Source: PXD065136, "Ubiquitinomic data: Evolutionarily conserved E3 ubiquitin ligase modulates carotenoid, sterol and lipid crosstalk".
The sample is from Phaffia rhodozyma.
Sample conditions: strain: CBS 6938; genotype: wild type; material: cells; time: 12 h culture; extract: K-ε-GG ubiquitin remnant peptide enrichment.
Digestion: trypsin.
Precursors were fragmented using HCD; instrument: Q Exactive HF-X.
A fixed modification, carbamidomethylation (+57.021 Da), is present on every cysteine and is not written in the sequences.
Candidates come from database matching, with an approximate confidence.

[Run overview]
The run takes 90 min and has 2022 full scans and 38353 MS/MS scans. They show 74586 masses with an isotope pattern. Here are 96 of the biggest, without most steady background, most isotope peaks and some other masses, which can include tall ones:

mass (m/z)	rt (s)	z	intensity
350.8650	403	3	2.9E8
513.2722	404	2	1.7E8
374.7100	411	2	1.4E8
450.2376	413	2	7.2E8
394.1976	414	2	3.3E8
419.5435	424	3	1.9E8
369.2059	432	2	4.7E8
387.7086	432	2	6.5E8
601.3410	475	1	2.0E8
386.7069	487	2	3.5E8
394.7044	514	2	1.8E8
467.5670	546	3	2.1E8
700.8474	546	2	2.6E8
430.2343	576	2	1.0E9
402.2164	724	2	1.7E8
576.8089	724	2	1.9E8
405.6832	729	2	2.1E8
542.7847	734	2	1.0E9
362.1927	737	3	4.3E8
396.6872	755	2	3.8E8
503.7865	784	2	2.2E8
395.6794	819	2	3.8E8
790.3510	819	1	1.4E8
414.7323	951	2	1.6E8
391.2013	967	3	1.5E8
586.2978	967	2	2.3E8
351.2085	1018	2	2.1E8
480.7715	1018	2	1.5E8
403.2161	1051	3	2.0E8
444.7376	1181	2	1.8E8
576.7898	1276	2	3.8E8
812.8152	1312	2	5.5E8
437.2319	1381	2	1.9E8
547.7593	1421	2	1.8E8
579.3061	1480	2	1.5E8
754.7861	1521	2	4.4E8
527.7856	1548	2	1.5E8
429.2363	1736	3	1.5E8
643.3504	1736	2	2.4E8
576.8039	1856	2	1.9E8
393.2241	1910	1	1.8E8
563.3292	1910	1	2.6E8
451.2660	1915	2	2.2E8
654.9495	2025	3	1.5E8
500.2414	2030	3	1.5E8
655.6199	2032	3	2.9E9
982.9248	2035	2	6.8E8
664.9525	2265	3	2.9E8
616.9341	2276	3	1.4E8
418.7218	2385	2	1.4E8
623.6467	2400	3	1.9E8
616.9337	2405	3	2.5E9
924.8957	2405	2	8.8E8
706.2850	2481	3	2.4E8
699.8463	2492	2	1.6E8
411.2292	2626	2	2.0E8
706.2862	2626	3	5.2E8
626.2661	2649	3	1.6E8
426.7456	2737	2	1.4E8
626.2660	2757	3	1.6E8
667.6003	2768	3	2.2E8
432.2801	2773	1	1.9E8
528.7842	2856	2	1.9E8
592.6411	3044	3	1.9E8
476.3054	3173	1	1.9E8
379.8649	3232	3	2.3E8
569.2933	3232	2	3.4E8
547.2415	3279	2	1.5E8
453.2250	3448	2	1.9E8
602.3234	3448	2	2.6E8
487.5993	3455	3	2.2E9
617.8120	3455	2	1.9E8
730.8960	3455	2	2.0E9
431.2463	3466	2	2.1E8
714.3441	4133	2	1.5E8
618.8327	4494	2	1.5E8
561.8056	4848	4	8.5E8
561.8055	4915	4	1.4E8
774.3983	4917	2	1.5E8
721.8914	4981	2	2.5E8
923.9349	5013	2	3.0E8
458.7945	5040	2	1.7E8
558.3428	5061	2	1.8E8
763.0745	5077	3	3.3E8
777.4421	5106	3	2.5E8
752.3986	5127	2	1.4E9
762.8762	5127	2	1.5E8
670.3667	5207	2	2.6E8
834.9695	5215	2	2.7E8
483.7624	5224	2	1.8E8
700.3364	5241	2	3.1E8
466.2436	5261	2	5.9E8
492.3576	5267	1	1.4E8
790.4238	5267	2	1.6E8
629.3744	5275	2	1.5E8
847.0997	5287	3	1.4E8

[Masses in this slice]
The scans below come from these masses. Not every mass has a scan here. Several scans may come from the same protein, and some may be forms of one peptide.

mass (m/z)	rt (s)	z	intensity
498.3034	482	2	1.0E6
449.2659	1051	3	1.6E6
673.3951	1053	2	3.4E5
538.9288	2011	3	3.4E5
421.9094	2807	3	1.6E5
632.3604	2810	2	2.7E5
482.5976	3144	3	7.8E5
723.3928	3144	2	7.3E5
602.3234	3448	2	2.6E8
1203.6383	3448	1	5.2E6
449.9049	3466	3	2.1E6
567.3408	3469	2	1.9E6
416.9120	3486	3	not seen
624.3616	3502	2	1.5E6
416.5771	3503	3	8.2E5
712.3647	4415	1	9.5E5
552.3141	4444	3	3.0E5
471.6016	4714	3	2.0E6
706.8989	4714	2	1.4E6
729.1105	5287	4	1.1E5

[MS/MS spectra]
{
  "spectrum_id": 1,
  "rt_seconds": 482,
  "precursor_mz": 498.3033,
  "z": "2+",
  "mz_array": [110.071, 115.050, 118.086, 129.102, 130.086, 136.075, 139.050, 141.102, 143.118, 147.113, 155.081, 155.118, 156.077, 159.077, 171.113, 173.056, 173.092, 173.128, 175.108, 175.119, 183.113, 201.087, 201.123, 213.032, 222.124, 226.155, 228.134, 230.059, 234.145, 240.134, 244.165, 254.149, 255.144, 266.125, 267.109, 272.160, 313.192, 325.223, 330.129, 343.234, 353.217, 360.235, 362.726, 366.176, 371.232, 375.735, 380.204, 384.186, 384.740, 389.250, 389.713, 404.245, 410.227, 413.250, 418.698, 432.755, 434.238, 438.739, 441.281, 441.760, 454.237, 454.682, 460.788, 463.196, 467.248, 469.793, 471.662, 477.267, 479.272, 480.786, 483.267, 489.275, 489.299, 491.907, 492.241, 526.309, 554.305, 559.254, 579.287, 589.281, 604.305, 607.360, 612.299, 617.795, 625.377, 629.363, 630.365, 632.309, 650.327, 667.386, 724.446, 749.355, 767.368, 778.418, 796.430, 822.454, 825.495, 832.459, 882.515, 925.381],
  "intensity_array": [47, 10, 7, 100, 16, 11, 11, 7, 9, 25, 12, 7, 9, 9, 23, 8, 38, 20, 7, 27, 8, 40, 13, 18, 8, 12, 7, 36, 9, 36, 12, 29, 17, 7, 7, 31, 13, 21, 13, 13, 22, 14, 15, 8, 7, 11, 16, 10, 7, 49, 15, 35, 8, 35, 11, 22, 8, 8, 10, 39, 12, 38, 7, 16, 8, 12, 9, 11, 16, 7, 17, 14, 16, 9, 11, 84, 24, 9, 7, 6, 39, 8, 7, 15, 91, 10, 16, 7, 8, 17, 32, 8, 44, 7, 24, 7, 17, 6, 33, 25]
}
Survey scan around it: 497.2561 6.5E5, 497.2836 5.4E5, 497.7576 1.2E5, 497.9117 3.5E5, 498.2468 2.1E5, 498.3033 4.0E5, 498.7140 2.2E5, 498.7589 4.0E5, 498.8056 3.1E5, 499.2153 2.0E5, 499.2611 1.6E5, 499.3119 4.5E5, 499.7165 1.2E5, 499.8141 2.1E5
Peptide: LGTVVHK(+114.04)K
Certainty: almost certain
Matched peaks: Imm-H at 110.07; y(1)-H2O at 129.10; y(1)-NH3 at 130.09; a(2) at 143.12; y(1) at 147.11; b(2) at 171.11; a(3) at 244.17; b(3)-H2O at 254.15; b(3) at 272.16; y(4) 2+ at 313.19; a(4) at 343.23; b(4)-H2O at 353.22; y(5) 2+ at 362.73; b(4) at 371.23; y(2) at 389.25; y(6)-H2O 2+ at 404.25; y(6) 2+ at 413.25; y(7)-H2O 2+ at 432.76; y(7) 2+ at 441.76; int VHK(+114.04) at 479.27; p-H2O 2+ at 489.30; y(3) at 526.31; b(6) at 607.36; y(4) at 625.38; y(5) at 724.45; y(6) at 825.50; b(7)-NH3 at 832.46; y(7) at 882.52

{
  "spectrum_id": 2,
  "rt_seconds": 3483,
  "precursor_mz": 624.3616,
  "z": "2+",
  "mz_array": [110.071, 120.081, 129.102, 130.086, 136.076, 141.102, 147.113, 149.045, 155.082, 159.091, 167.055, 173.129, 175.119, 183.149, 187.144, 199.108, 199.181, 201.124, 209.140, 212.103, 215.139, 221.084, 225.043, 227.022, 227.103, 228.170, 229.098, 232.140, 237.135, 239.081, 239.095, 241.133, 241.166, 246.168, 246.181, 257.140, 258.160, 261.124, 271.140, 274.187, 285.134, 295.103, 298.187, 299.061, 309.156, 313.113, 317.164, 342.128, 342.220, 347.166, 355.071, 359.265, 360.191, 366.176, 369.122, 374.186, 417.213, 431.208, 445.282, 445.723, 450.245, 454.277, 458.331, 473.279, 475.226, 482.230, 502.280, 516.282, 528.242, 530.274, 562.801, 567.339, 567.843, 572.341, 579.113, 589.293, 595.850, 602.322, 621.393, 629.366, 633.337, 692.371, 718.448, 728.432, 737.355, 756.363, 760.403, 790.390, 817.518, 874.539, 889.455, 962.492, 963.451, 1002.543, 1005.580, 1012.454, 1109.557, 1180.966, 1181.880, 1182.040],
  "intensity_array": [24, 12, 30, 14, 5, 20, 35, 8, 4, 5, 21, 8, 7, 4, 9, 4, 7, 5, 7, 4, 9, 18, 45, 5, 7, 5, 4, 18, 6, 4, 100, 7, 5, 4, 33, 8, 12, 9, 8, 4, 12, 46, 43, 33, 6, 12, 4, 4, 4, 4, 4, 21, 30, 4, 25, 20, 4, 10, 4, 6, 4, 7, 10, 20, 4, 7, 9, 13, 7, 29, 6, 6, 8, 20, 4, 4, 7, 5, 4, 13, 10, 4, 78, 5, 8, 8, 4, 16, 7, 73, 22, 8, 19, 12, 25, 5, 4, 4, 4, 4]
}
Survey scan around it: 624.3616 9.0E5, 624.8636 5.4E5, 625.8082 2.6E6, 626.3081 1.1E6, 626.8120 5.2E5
Peptide: K(+114.04)MGVPYVIVK
Certainty: almost certain
Matched peaks: y(1)-H2O at 129.10; y(1)-NH3 at 130.09; Imm-Y at 136.08; y(1) at 147.11; y(2)-H2O at 228.17; y(2) at 246.18; y(3) at 359.27; int VPY at 360.19; b(2) at 374.19; int GVPY at 417.21; b(3) at 431.21; y(4) at 458.33; int PYVI at 473.28; a(4) at 502.28; b(4) at 530.27; int PYVIV at 572.34; y(5) at 621.39; y(6) at 718.45; b(6) at 790.39; y(7) at 817.52; y(8) at 874.54; b(7) at 889.46; b(8) at 1002.54; y(9) at 1005.58

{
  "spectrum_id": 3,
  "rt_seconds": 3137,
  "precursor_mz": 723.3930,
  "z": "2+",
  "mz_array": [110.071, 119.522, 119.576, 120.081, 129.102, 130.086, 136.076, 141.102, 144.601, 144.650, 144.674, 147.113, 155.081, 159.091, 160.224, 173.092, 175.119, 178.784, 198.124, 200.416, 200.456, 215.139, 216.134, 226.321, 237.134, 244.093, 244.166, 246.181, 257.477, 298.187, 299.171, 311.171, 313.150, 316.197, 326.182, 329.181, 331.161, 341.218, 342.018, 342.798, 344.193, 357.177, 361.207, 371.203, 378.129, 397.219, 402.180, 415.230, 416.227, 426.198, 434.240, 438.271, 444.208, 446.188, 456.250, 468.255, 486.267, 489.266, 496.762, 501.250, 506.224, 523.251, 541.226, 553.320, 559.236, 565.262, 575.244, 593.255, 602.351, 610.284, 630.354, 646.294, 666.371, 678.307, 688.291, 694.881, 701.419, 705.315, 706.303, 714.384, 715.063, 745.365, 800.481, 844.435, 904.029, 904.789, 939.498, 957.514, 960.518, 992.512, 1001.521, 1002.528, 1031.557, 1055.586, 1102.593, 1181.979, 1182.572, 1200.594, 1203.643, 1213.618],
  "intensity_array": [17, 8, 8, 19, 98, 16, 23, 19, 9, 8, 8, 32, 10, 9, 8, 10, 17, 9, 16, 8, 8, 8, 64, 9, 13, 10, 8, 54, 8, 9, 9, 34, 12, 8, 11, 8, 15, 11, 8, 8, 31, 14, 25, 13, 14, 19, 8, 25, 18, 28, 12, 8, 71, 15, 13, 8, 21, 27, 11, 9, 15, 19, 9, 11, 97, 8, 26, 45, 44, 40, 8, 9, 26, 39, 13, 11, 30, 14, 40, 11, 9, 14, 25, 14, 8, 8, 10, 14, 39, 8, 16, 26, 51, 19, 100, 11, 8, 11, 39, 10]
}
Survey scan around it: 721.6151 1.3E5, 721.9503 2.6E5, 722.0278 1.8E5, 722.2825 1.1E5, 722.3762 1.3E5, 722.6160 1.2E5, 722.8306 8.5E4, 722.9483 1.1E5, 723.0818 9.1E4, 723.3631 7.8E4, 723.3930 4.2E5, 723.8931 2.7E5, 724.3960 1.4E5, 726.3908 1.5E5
Peptide: K(+114.04)TAACVVLQDVK
Certainty: almost certain
Matched peaks: y(1)-H2O at 129.10; y(1)-NH3 at 130.09; y(1) at 147.11; y(2) at 246.18; a(2) at 316.20; b(2)-H2O at 326.18; int VLQ at 341.22; b(2) at 344.19; int LQD at 357.18; y(3) at 361.21; b(3)-H2O at 397.22; int AACV at 402.18; b(3) at 415.23; b(4)-H2O at 468.26; b(4) at 486.27; y(4) at 489.27; y(5) at 602.35; b(5) at 646.29; y(6) at 701.42; p-H2O 2+ at 714.38; b(6) at 745.37; y(7) at 800.48; b(7) at 844.44; b(8) at 957.51; y(8) at 960.52; y(9) at 1031.56; y(10) at 1102.59; b(10) at 1200.59; y(11) at 1203.64

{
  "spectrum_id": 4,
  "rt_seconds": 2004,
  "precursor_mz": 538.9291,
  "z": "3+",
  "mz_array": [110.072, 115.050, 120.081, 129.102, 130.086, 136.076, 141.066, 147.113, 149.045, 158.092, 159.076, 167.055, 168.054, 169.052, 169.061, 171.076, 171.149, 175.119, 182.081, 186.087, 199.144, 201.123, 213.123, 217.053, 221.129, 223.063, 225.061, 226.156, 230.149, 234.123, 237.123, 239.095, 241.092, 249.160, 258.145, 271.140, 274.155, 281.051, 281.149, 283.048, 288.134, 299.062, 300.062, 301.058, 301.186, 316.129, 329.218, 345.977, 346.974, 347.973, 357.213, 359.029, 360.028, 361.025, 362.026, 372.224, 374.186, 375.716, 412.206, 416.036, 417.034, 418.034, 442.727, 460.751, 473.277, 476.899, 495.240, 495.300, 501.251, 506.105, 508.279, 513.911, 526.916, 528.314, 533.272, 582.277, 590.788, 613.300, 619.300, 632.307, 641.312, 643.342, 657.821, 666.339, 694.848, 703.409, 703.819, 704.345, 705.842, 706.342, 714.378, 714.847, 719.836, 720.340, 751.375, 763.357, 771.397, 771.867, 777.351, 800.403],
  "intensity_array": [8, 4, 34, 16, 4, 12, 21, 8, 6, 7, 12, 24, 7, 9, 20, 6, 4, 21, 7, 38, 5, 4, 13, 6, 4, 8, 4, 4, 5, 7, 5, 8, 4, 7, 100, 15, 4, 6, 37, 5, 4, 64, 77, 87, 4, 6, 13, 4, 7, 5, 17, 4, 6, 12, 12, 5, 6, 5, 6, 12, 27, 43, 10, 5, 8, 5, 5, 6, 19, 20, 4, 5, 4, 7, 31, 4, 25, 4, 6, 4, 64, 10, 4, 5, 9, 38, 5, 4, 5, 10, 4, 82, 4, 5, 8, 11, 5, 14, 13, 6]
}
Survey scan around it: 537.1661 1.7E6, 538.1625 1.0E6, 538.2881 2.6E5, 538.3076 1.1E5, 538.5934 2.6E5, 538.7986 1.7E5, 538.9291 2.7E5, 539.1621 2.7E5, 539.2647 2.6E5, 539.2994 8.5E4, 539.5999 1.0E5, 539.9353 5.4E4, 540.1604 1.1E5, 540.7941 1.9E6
Peptide: ANFTDK(+114.04)YEEARR with an M+1 precursor
Certainty: almost certain
Matched peaks: Imm-F at 120.08; Imm-Y at 136.08; a(2) at 158.09; b(2)-NH3 at 169.06; y(1) at 175.12; b(2) at 186.09; b(3)-NH3 at 316.13; y(6) 2+ at 412.21; y(10) 3+ at 476.90; y(7) 2+ at 533.27; y(8)-NH3 2+ at 582.28; y(8) 2+ at 590.79; y(9)-H2O 2+ at 632.31; y(9) 2+ at 641.31; y(10)-H2O 2+ at 705.84; y(10)-H2O 2+ isotope at 706.34; y(10) 2+ at 714.85; y(11)-NH3 2+ at 763.36; y(11) 2+ at 771.87

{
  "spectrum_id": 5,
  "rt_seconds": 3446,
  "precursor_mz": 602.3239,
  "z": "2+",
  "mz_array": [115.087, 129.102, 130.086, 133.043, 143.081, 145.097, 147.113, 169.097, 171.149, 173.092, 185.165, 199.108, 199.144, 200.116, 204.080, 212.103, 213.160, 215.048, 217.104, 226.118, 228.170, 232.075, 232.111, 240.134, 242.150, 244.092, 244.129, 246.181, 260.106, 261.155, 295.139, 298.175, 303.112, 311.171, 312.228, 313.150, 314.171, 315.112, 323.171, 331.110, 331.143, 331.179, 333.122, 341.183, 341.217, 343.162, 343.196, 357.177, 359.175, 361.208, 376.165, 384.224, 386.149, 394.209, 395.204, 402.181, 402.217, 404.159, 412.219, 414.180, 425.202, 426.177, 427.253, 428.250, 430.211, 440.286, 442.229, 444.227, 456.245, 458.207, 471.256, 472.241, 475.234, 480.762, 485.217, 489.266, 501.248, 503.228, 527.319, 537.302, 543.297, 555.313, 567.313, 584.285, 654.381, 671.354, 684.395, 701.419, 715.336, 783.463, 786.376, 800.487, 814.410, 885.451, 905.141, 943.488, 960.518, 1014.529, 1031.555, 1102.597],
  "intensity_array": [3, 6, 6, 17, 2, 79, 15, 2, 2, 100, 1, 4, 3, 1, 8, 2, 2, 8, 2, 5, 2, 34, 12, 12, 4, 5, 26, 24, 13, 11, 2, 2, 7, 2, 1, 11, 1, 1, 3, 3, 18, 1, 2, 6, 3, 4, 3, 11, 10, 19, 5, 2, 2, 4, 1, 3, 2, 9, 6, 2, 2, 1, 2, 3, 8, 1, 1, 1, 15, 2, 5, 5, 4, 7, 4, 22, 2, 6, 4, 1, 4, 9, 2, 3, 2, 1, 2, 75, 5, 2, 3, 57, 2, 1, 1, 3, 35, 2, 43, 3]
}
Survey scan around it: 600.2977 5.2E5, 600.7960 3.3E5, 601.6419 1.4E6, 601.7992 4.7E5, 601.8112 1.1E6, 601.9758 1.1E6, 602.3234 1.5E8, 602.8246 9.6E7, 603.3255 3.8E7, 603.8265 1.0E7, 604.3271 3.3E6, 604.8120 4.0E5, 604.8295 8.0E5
Relative to scan 3, this peptide measures about 242.14 Da lighter. Shared peaks include scan 3's y(2), y(3), y(4), y(6), y(7), y(8), y(9) and y(10). Shifted by that mass: that scan's b(3) to 173.09 (b(2) here), b(4) to 244.13 (b(3) here), b(5) to 404.16 (b(4) here), b(6) to 503.23 (b(5) here).
Peptide: TAACVVLQDVK
Certainty: almost certain
Matched peaks: int AA-CO at 115.09; y(1)-H2O at 129.10; y(1)-NH3 at 130.09; Imm-C(cam) at 133.04; int AA at 143.08; a(2) at 145.10; y(1) at 147.11; int VV-CO at 171.15; b(2) at 173.09; int VL-CO at 185.17; int VV at 199.14; int AC-CO at 204.08; int VL at 213.16; b(3)-H2O at 226.12; y(2)-H2O at 228.17; int AC at 232.08; int CV-CO at 232.11; int LQ at 242.15; int QD at 244.09; b(3) at 244.13; y(2) at 246.18; int CV at 260.11; int AAC at 303.11; int VVL at 312.23; int ACV at 331.14; int VLQ at 341.22; int QDV at 343.16; y(3)-H2O at 343.20; int LQD at 357.18; int CVV at 359.18; y(3) at 361.21; a(4) at 376.17; b(4)-H2O at 386.15; int AACV at 402.18; b(4) at 404.16; int ACVV at 430.21; int VVLQ at 440.29; int VLQD at 456.25; y(4)-H2O at 471.26; y(4)-NH3 at 472.24; a(5) at 475.23; y(8) 2+ at 480.76; b(5)-H2O at 485.22; y(4) at 489.27; b(5) at 503.23; b(6)-H2O at 584.29; y(6)-NH3 at 684.40; y(6) at 701.42; y(7)-NH3 at 783.46; y(7) at 800.49; y(8)-NH3 at 943.49; y(8) at 960.52; y(9)-NH3 at 1014.53; y(9) at 1031.56; y(10) at 1102.60

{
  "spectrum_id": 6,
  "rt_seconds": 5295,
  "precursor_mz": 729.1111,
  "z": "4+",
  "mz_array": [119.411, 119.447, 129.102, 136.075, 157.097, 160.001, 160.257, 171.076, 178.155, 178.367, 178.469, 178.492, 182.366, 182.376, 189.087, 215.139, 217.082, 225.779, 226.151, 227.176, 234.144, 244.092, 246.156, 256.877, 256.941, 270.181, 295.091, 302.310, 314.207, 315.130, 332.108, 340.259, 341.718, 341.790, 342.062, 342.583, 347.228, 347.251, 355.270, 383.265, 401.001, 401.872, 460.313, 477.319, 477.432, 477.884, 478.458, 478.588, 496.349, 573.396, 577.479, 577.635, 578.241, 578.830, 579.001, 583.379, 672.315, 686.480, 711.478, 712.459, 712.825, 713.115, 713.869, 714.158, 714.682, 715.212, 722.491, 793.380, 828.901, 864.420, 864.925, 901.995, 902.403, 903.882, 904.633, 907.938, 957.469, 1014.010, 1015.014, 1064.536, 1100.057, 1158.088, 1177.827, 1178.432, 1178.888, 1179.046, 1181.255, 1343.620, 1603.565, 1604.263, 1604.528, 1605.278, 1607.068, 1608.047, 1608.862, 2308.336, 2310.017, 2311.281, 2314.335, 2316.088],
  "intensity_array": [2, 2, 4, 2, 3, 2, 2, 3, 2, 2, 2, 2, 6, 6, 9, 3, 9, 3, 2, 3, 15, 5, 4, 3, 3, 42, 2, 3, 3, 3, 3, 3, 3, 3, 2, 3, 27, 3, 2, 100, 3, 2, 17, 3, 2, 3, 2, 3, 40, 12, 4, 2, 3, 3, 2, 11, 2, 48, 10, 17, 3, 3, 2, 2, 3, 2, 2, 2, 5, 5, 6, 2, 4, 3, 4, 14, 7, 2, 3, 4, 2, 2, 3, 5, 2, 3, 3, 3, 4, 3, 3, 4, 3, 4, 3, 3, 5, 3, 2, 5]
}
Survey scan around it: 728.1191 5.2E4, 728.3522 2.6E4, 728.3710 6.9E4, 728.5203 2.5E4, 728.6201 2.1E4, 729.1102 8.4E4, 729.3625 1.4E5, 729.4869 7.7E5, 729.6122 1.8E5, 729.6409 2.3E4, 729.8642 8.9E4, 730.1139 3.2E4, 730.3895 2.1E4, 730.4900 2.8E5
Peptide: SEDQAALATLVSAAK(+114.04)ANFTDKYEEAR
Certainty: highly likely
Matched peaks: Imm-Y at 136.08; a(2) at 189.09; b(2) at 217.08; y(2) at 246.16; b(3) at 332.11; y(11) 2+ at 672.32; y(12) 2+ at 793.38; y(13) 2+ at 828.90; y(14) 2+ at 864.42; y(14) 2+ isotope at 864.93; y(15) 2+ at 907.94; y(16) 2+ at 957.47; y(17) 2+ at 1014.01; y(18) 2+ at 1064.54; y(19) 2+ at 1100.06; y(11) at 1343.62

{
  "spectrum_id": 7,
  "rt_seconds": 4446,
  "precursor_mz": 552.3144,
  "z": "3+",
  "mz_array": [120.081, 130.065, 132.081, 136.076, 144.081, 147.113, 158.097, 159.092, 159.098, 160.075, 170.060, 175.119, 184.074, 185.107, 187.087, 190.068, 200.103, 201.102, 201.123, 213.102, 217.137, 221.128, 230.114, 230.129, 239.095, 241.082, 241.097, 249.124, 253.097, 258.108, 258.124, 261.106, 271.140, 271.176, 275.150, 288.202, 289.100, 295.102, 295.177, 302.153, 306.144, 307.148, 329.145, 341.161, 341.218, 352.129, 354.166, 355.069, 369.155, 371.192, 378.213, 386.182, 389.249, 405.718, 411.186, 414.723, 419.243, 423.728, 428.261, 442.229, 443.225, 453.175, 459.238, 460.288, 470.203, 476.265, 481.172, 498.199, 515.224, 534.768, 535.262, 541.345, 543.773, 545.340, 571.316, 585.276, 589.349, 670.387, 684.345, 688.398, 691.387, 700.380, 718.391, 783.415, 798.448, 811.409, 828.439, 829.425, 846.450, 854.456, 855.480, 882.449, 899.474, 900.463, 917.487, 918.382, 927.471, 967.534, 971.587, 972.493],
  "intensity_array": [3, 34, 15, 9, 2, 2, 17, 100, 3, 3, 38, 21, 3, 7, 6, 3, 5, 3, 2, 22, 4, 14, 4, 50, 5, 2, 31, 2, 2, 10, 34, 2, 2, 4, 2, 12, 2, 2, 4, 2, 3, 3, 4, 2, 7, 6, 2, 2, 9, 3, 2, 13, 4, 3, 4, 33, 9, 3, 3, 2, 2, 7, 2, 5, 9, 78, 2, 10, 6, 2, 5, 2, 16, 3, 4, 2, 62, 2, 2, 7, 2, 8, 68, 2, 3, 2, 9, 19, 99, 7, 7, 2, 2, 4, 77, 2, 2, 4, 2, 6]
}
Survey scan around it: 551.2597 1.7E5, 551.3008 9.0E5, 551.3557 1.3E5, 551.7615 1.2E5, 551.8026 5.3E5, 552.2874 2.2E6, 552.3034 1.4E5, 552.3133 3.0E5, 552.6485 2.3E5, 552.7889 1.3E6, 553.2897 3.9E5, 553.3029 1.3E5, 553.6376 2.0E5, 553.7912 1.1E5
Peptide: YGLNHVVALVEAK(+114.04)K
Certainty: highly likely
Matched peaks: Imm-Y at 136.08; y(1) at 147.11; y(2) at 389.25; y(3) at 460.29; y(4)-H2O at 571.32; b(5) at 585.28; y(5)-H2O at 670.39; b(6) at 684.35; y(5) at 688.40; b(7) at 783.42; b(8) at 854.46; b(9) at 967.53; y(8) at 971.59
Likely co-fragmented peptide: WAQELGMIR, charge 2, m/z 552.29; its peaks: y(1) at 175.12; b(2) at 258.12; y(2) at 288.20; b(3) at 386.18; y(3) at 419.24; y(4) at 476.27; b(4) at 515.22; y(5) at 589.35; y(6) at 718.39; y(7) at 846.45; y(8) at 917.49

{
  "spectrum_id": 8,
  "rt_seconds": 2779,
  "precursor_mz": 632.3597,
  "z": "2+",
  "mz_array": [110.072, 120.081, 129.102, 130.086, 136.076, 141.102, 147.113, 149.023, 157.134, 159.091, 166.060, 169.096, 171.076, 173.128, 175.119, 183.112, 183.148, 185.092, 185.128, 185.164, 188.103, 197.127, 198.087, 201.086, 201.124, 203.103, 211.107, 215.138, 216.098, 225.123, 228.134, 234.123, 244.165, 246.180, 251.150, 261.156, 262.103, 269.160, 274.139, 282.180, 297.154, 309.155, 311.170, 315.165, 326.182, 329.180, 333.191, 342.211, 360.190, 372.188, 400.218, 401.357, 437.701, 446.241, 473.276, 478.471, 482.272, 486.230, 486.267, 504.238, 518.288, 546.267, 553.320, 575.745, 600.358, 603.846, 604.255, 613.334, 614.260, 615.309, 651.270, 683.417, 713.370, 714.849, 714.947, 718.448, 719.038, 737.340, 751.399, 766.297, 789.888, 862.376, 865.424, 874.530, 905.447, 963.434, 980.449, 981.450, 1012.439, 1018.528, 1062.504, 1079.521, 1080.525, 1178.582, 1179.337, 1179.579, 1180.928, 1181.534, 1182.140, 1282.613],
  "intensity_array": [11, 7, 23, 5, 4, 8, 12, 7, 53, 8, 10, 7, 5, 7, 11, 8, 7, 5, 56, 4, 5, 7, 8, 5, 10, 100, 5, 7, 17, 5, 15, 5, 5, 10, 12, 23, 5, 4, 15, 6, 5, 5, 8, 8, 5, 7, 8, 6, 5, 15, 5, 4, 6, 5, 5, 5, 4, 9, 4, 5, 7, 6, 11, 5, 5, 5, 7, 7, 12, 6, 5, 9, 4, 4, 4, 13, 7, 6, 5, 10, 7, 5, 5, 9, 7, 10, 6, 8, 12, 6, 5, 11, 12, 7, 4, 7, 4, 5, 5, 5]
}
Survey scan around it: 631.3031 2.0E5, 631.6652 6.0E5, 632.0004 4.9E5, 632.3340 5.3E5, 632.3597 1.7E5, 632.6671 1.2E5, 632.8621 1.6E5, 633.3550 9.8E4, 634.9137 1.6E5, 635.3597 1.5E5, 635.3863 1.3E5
Compared with scan 2, this peptide measures about 16.00 Da heavier. The peaks in common include scan 2's y(1), y(2), y(6) and y(8). Shifted by that mass: that scan's b(4) to 546.27, b(7) to 905.45, b(8) to 1018.53.
Peptide: K(+114.04)M(+15.99)GVPYVIVK
Certainty: highly likely
Matched peaks: y(1)-H2O at 129.10; y(1)-NH3 at 130.09; Imm-Y at 136.08; y(1) at 147.11; y(2) at 246.18; b(2)-CH4SO at 326.18; b(4)-CH4SO at 482.27; b(4) at 546.27; p-CH4SO 2+ at 600.36; y(6) at 718.45; y(8) at 874.53; b(7) at 905.45; b(8) at 1018.53

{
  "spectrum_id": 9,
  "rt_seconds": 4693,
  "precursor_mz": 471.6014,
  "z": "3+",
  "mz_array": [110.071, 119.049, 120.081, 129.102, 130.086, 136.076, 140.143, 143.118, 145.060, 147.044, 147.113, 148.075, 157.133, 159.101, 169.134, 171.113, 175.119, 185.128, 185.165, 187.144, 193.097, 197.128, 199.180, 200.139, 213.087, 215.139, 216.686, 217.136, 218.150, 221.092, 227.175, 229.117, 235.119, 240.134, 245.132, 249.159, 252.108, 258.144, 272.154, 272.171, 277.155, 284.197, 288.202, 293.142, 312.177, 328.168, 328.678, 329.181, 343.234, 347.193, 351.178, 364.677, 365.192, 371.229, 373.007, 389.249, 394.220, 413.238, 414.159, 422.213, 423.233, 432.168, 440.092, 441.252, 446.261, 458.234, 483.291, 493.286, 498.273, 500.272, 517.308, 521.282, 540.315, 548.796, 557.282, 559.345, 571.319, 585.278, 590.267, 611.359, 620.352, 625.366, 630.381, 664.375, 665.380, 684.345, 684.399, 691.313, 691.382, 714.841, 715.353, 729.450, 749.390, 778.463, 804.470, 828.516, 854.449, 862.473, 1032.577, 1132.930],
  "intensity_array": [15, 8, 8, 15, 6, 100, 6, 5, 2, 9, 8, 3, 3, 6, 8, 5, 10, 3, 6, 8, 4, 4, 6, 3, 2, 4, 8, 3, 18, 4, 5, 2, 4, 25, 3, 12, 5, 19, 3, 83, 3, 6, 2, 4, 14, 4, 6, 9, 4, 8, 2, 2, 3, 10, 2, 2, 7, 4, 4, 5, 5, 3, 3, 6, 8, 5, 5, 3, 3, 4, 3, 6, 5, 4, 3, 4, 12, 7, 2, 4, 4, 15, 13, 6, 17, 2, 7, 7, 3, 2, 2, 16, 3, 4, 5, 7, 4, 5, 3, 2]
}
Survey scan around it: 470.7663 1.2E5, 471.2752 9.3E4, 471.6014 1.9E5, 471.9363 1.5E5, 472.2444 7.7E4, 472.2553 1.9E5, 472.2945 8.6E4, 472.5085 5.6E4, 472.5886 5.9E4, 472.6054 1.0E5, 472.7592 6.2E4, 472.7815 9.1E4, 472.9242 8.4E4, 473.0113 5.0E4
Compared with scan 7, the neutral mass is about 242.14 Da lighter. Recurring here: scan 7's b(5), b(6), b(8) and y(1). Moved by the same mass: that scan's y(3) to 218.15 (y(2) here), y(5) to 446.26 (y(4) here), y(8) to 729.45 (y(7) here).
Peptide: YGLNHVVALVEAK
Certainty: almost certain
Matched peaks: Imm-H at 110.07; y(1)-H2O at 129.10; y(1)-NH3 at 130.09; Imm-Y at 136.08; y(1) at 147.11; a(2) at 193.10; y(2)-H2O at 200.14; y(2) at 218.15; b(2) at 221.09; int VAL at 284.20; b(5) 2+ at 293.14; y(3)-H2O at 329.18; y(3) at 347.19; int NHV at 351.18; int LNH at 365.19; int ALVE at 413.24; int GLNH at 422.21; y(4) at 446.26; y(9) 2+ at 483.29; y(10) 2+ at 540.32; a(5) at 557.28; y(5) at 559.35; b(5) at 585.28; y(12) 2+ at 625.37; y(6) at 630.38; b(6) at 684.35; y(7) at 729.45; y(8) at 828.52; b(8) at 854.45

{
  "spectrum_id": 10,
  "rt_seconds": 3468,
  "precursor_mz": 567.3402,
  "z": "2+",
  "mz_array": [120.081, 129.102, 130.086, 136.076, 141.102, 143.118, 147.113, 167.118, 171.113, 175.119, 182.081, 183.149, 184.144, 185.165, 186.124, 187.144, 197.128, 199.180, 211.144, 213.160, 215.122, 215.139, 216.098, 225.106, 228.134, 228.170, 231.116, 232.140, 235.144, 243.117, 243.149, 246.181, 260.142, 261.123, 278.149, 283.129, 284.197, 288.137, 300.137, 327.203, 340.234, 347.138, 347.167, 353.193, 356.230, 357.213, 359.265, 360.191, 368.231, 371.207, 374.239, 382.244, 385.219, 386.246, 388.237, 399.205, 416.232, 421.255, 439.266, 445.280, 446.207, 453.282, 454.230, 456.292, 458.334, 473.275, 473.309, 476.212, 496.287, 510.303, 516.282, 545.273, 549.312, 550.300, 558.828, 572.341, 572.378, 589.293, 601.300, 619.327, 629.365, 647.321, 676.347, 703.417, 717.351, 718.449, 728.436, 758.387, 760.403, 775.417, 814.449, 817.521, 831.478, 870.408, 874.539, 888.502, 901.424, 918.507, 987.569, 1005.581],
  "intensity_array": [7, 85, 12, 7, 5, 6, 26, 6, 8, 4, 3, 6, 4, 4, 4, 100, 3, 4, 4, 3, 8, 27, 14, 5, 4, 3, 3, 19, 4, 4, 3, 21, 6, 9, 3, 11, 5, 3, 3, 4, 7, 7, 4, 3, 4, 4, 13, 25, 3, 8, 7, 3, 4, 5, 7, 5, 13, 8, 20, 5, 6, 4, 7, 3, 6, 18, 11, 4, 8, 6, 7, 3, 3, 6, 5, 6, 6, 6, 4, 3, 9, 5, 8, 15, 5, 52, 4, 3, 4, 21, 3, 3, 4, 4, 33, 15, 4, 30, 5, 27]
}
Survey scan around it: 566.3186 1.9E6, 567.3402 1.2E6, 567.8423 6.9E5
Relative to scan 2, this peptide measures about 114.04 Da lighter. Recurring here: that scan's y(1), y(2), y(3), y(4), y(6), y(7), y(8) and y(9). Shifted by that mass: that scan's b(2) to 260.14, b(4) to 416.23, b(6) to 676.35, b(7) to 775.42, b(8) to 888.50.
Peptide: KMGVPYVIVK
Certainty: almost certain
Matched peaks: y(1)-H2O at 129.10; y(1)-NH3 at 130.09; Imm-Y at 136.08; y(1) at 147.11; y(2)-H2O at 228.17; b(2)-NH3 at 243.12; y(2) at 246.18; b(2) at 260.14; int MGV at 288.14; b(3)-NH3 at 300.14; y(3) at 359.27; int VPY at 360.19; a(4) at 388.24; b(4)-NH3 at 399.21; b(4) at 416.23; y(4) at 458.33; int PYVI at 473.28; p-NH3 2+ at 558.83; int PYVIV at 572.34; b(6) at 676.35; y(6) at 718.45; b(7)-NH3 at 758.39; b(7) at 775.42; y(7) at 817.52; y(8) at 874.54; b(8) at 888.50; b(9) at 987.57; y(9) at 1005.58
Likely co-fragmented peptide: TISQMVVQVK, charge 2, m/z 566.82; its peaks: b(2) at 215.14; y(3) at 374.24; y(4) at 473.31; y(5) at 572.38; y(6) at 703.42; y(7) at 831.48; y(8) at 918.51

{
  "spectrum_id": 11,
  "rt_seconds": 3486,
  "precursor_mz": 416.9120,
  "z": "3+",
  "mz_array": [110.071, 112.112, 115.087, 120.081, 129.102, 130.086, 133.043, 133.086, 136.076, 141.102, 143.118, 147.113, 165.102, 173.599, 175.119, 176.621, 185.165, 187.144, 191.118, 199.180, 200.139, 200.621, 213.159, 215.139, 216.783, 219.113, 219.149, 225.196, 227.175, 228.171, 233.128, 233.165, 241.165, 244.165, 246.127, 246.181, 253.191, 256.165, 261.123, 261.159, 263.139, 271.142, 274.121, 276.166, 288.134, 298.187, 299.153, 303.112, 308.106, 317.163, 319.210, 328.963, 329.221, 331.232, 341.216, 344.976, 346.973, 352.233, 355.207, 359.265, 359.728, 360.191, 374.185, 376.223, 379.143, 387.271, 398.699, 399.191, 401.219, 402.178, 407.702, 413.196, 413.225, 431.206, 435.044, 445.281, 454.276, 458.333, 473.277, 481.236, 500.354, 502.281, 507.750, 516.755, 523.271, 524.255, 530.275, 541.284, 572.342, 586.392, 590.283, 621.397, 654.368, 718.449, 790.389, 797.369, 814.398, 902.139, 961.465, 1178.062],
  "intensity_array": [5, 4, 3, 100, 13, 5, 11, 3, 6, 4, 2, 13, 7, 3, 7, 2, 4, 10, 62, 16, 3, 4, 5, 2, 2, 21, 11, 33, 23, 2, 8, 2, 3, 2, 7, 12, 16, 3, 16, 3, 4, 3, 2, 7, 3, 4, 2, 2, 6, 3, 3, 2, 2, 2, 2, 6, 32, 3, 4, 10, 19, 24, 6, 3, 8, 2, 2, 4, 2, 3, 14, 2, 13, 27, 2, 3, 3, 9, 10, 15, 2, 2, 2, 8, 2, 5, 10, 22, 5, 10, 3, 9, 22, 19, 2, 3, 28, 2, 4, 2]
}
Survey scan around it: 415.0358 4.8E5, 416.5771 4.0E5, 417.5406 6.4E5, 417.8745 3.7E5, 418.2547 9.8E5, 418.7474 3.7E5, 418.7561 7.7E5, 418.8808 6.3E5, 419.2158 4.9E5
Peptide: K(+114.04)MGVPYVIVK with an M+1 precursor
Certainty: almost certain
Matched peaks: y(1)-H2O at 129.10; y(1)-NH3 at 130.09; Imm-Y at 136.08; y(1) at 147.11; y(2)-H2O at 228.17; y(2) at 246.18; y(3) at 359.27; y(6) 2+ at 359.73; b(2) at 374.19; b(3)-H2O at 413.20; b(3) at 431.21; y(4) at 458.33; a(4) at 502.28; b(4) at 530.28; y(5) at 621.40; y(6) at 718.45; b(6) at 790.39

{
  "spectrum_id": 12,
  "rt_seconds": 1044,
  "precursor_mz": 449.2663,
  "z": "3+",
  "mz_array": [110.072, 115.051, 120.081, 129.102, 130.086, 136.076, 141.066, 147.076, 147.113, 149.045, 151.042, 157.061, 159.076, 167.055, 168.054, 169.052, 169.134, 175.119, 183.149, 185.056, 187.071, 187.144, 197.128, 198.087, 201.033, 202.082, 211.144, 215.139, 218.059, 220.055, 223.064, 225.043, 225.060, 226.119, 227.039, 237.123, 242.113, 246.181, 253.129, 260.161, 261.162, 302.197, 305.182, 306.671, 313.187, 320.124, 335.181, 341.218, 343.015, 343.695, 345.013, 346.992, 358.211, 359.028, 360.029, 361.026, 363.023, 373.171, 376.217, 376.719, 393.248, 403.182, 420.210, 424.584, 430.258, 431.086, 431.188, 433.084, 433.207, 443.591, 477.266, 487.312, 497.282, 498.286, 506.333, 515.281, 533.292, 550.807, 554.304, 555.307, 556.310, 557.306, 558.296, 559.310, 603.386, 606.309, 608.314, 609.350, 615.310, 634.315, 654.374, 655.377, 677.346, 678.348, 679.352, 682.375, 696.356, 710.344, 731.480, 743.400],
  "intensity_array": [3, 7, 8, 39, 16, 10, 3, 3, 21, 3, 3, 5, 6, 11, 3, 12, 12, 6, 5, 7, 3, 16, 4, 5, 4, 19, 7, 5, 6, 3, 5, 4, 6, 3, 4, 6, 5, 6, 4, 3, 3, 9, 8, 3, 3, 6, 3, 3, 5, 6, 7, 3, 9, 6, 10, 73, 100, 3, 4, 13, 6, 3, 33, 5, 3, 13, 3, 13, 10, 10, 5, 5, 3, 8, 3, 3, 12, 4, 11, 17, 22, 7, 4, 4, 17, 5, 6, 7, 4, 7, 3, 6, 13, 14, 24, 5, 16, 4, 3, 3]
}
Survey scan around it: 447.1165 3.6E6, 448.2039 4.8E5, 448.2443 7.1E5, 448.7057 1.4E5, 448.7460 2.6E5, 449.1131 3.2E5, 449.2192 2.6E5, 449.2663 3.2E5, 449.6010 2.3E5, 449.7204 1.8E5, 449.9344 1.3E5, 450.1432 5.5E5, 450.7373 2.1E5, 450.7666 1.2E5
Peptide: KDEK(+114.04)KPLFVK
Certainty: highly likely
Matched peaks: Imm-F at 120.08; y(1)-H2O at 129.10; y(1)-NH3 at 130.09; y(1) at 147.11; y(3) 2+ at 197.13; b(2)-H2O at 226.12; y(2) at 246.18; y(5) 2+ at 302.20; b(3) at 373.17; y(3) at 393.25; p-NH3 3+ at 443.59; y(7) 2+ at 487.31; y(4) at 506.33; b(8) 2+ at 550.81; y(5) at 603.39; y(9) 2+ at 609.35; b(4) at 615.31; y(6) at 731.48; b(5) at 743.40

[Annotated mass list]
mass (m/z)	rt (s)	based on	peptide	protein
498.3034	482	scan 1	LGTVVHK(+114.04)K	60S ribosomal protein L8 (A0A0F7SPL4)
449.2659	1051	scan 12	KDEK(+114.04)KPLFVK	60S ribosomal protein L8 (A0A0F7SPL4)
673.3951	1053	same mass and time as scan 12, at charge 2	KDEK(+114.04)KPLFVK	60S ribosomal protein L8 (A0A0F7SPL4)
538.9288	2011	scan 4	ANFTDK(+114.04)YEEARR with an M+1 precursor	60S ribosomal protein L8 (A0A0F7SPL4)
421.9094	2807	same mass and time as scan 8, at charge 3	K(+114.04)M(+15.99)GVPYVIVK	60S ribosomal protein L8 (A0A0F7SPL4)
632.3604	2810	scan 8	K(+114.04)M(+15.99)GVPYVIVK	60S ribosomal protein L8 (A0A0F7SPL4)
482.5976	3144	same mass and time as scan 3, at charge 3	K(+114.04)TAACVVLQDVK	60S ribosomal protein L8 (A0A0F7SPL4)
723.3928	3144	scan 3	K(+114.04)TAACVVLQDVK	60S ribosomal protein L8 (A0A0F7SPL4)
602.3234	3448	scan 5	TAACVVLQDVK	60S ribosomal protein L8 (A0A0F7SPL4)
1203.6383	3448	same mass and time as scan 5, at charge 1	TAACVVLQDVK	60S ribosomal protein L8 (A0A0F7SPL4)
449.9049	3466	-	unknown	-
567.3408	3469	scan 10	KMGVPYVIVK	60S ribosomal protein L8 (A0A0F7SPL4)
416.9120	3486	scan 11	K(+114.04)MGVPYVIVK with an M+1 precursor	60S ribosomal protein L8 (A0A0F7SPL4)
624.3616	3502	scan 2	K(+114.04)MGVPYVIVK	60S ribosomal protein L8 (A0A0F7SPL4)
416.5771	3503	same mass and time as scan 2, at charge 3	K(+114.04)MGVPYVIVK	60S ribosomal protein L8 (A0A0F7SPL4)
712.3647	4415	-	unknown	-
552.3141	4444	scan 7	YGLNHVVALVEAK(+114.04)K	60S ribosomal protein L8 (A0A0F7SPL4)
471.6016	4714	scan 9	YGLNHVVALVEAK	60S ribosomal protein L8 (A0A0F7SPL4)
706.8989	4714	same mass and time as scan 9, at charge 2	YGLNHVVALVEAK	60S ribosomal protein L8 (A0A0F7SPL4)
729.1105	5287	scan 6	SEDQAALATLVSAAK(+114.04)ANFTDKYEEAR	60S ribosomal protein L8 (A0A0F7SPL4)

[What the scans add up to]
- Scans 1, 2, 3, 4, 5, 6, 7, 8, 9, 10, 11 and 12: 9 peptides of 60S ribosomal protein L8 (A0A0F7SPL4, Phaffia rhodozyma). These scans cover residues 127-150, 175-184 and 189-234 of its 267 residues.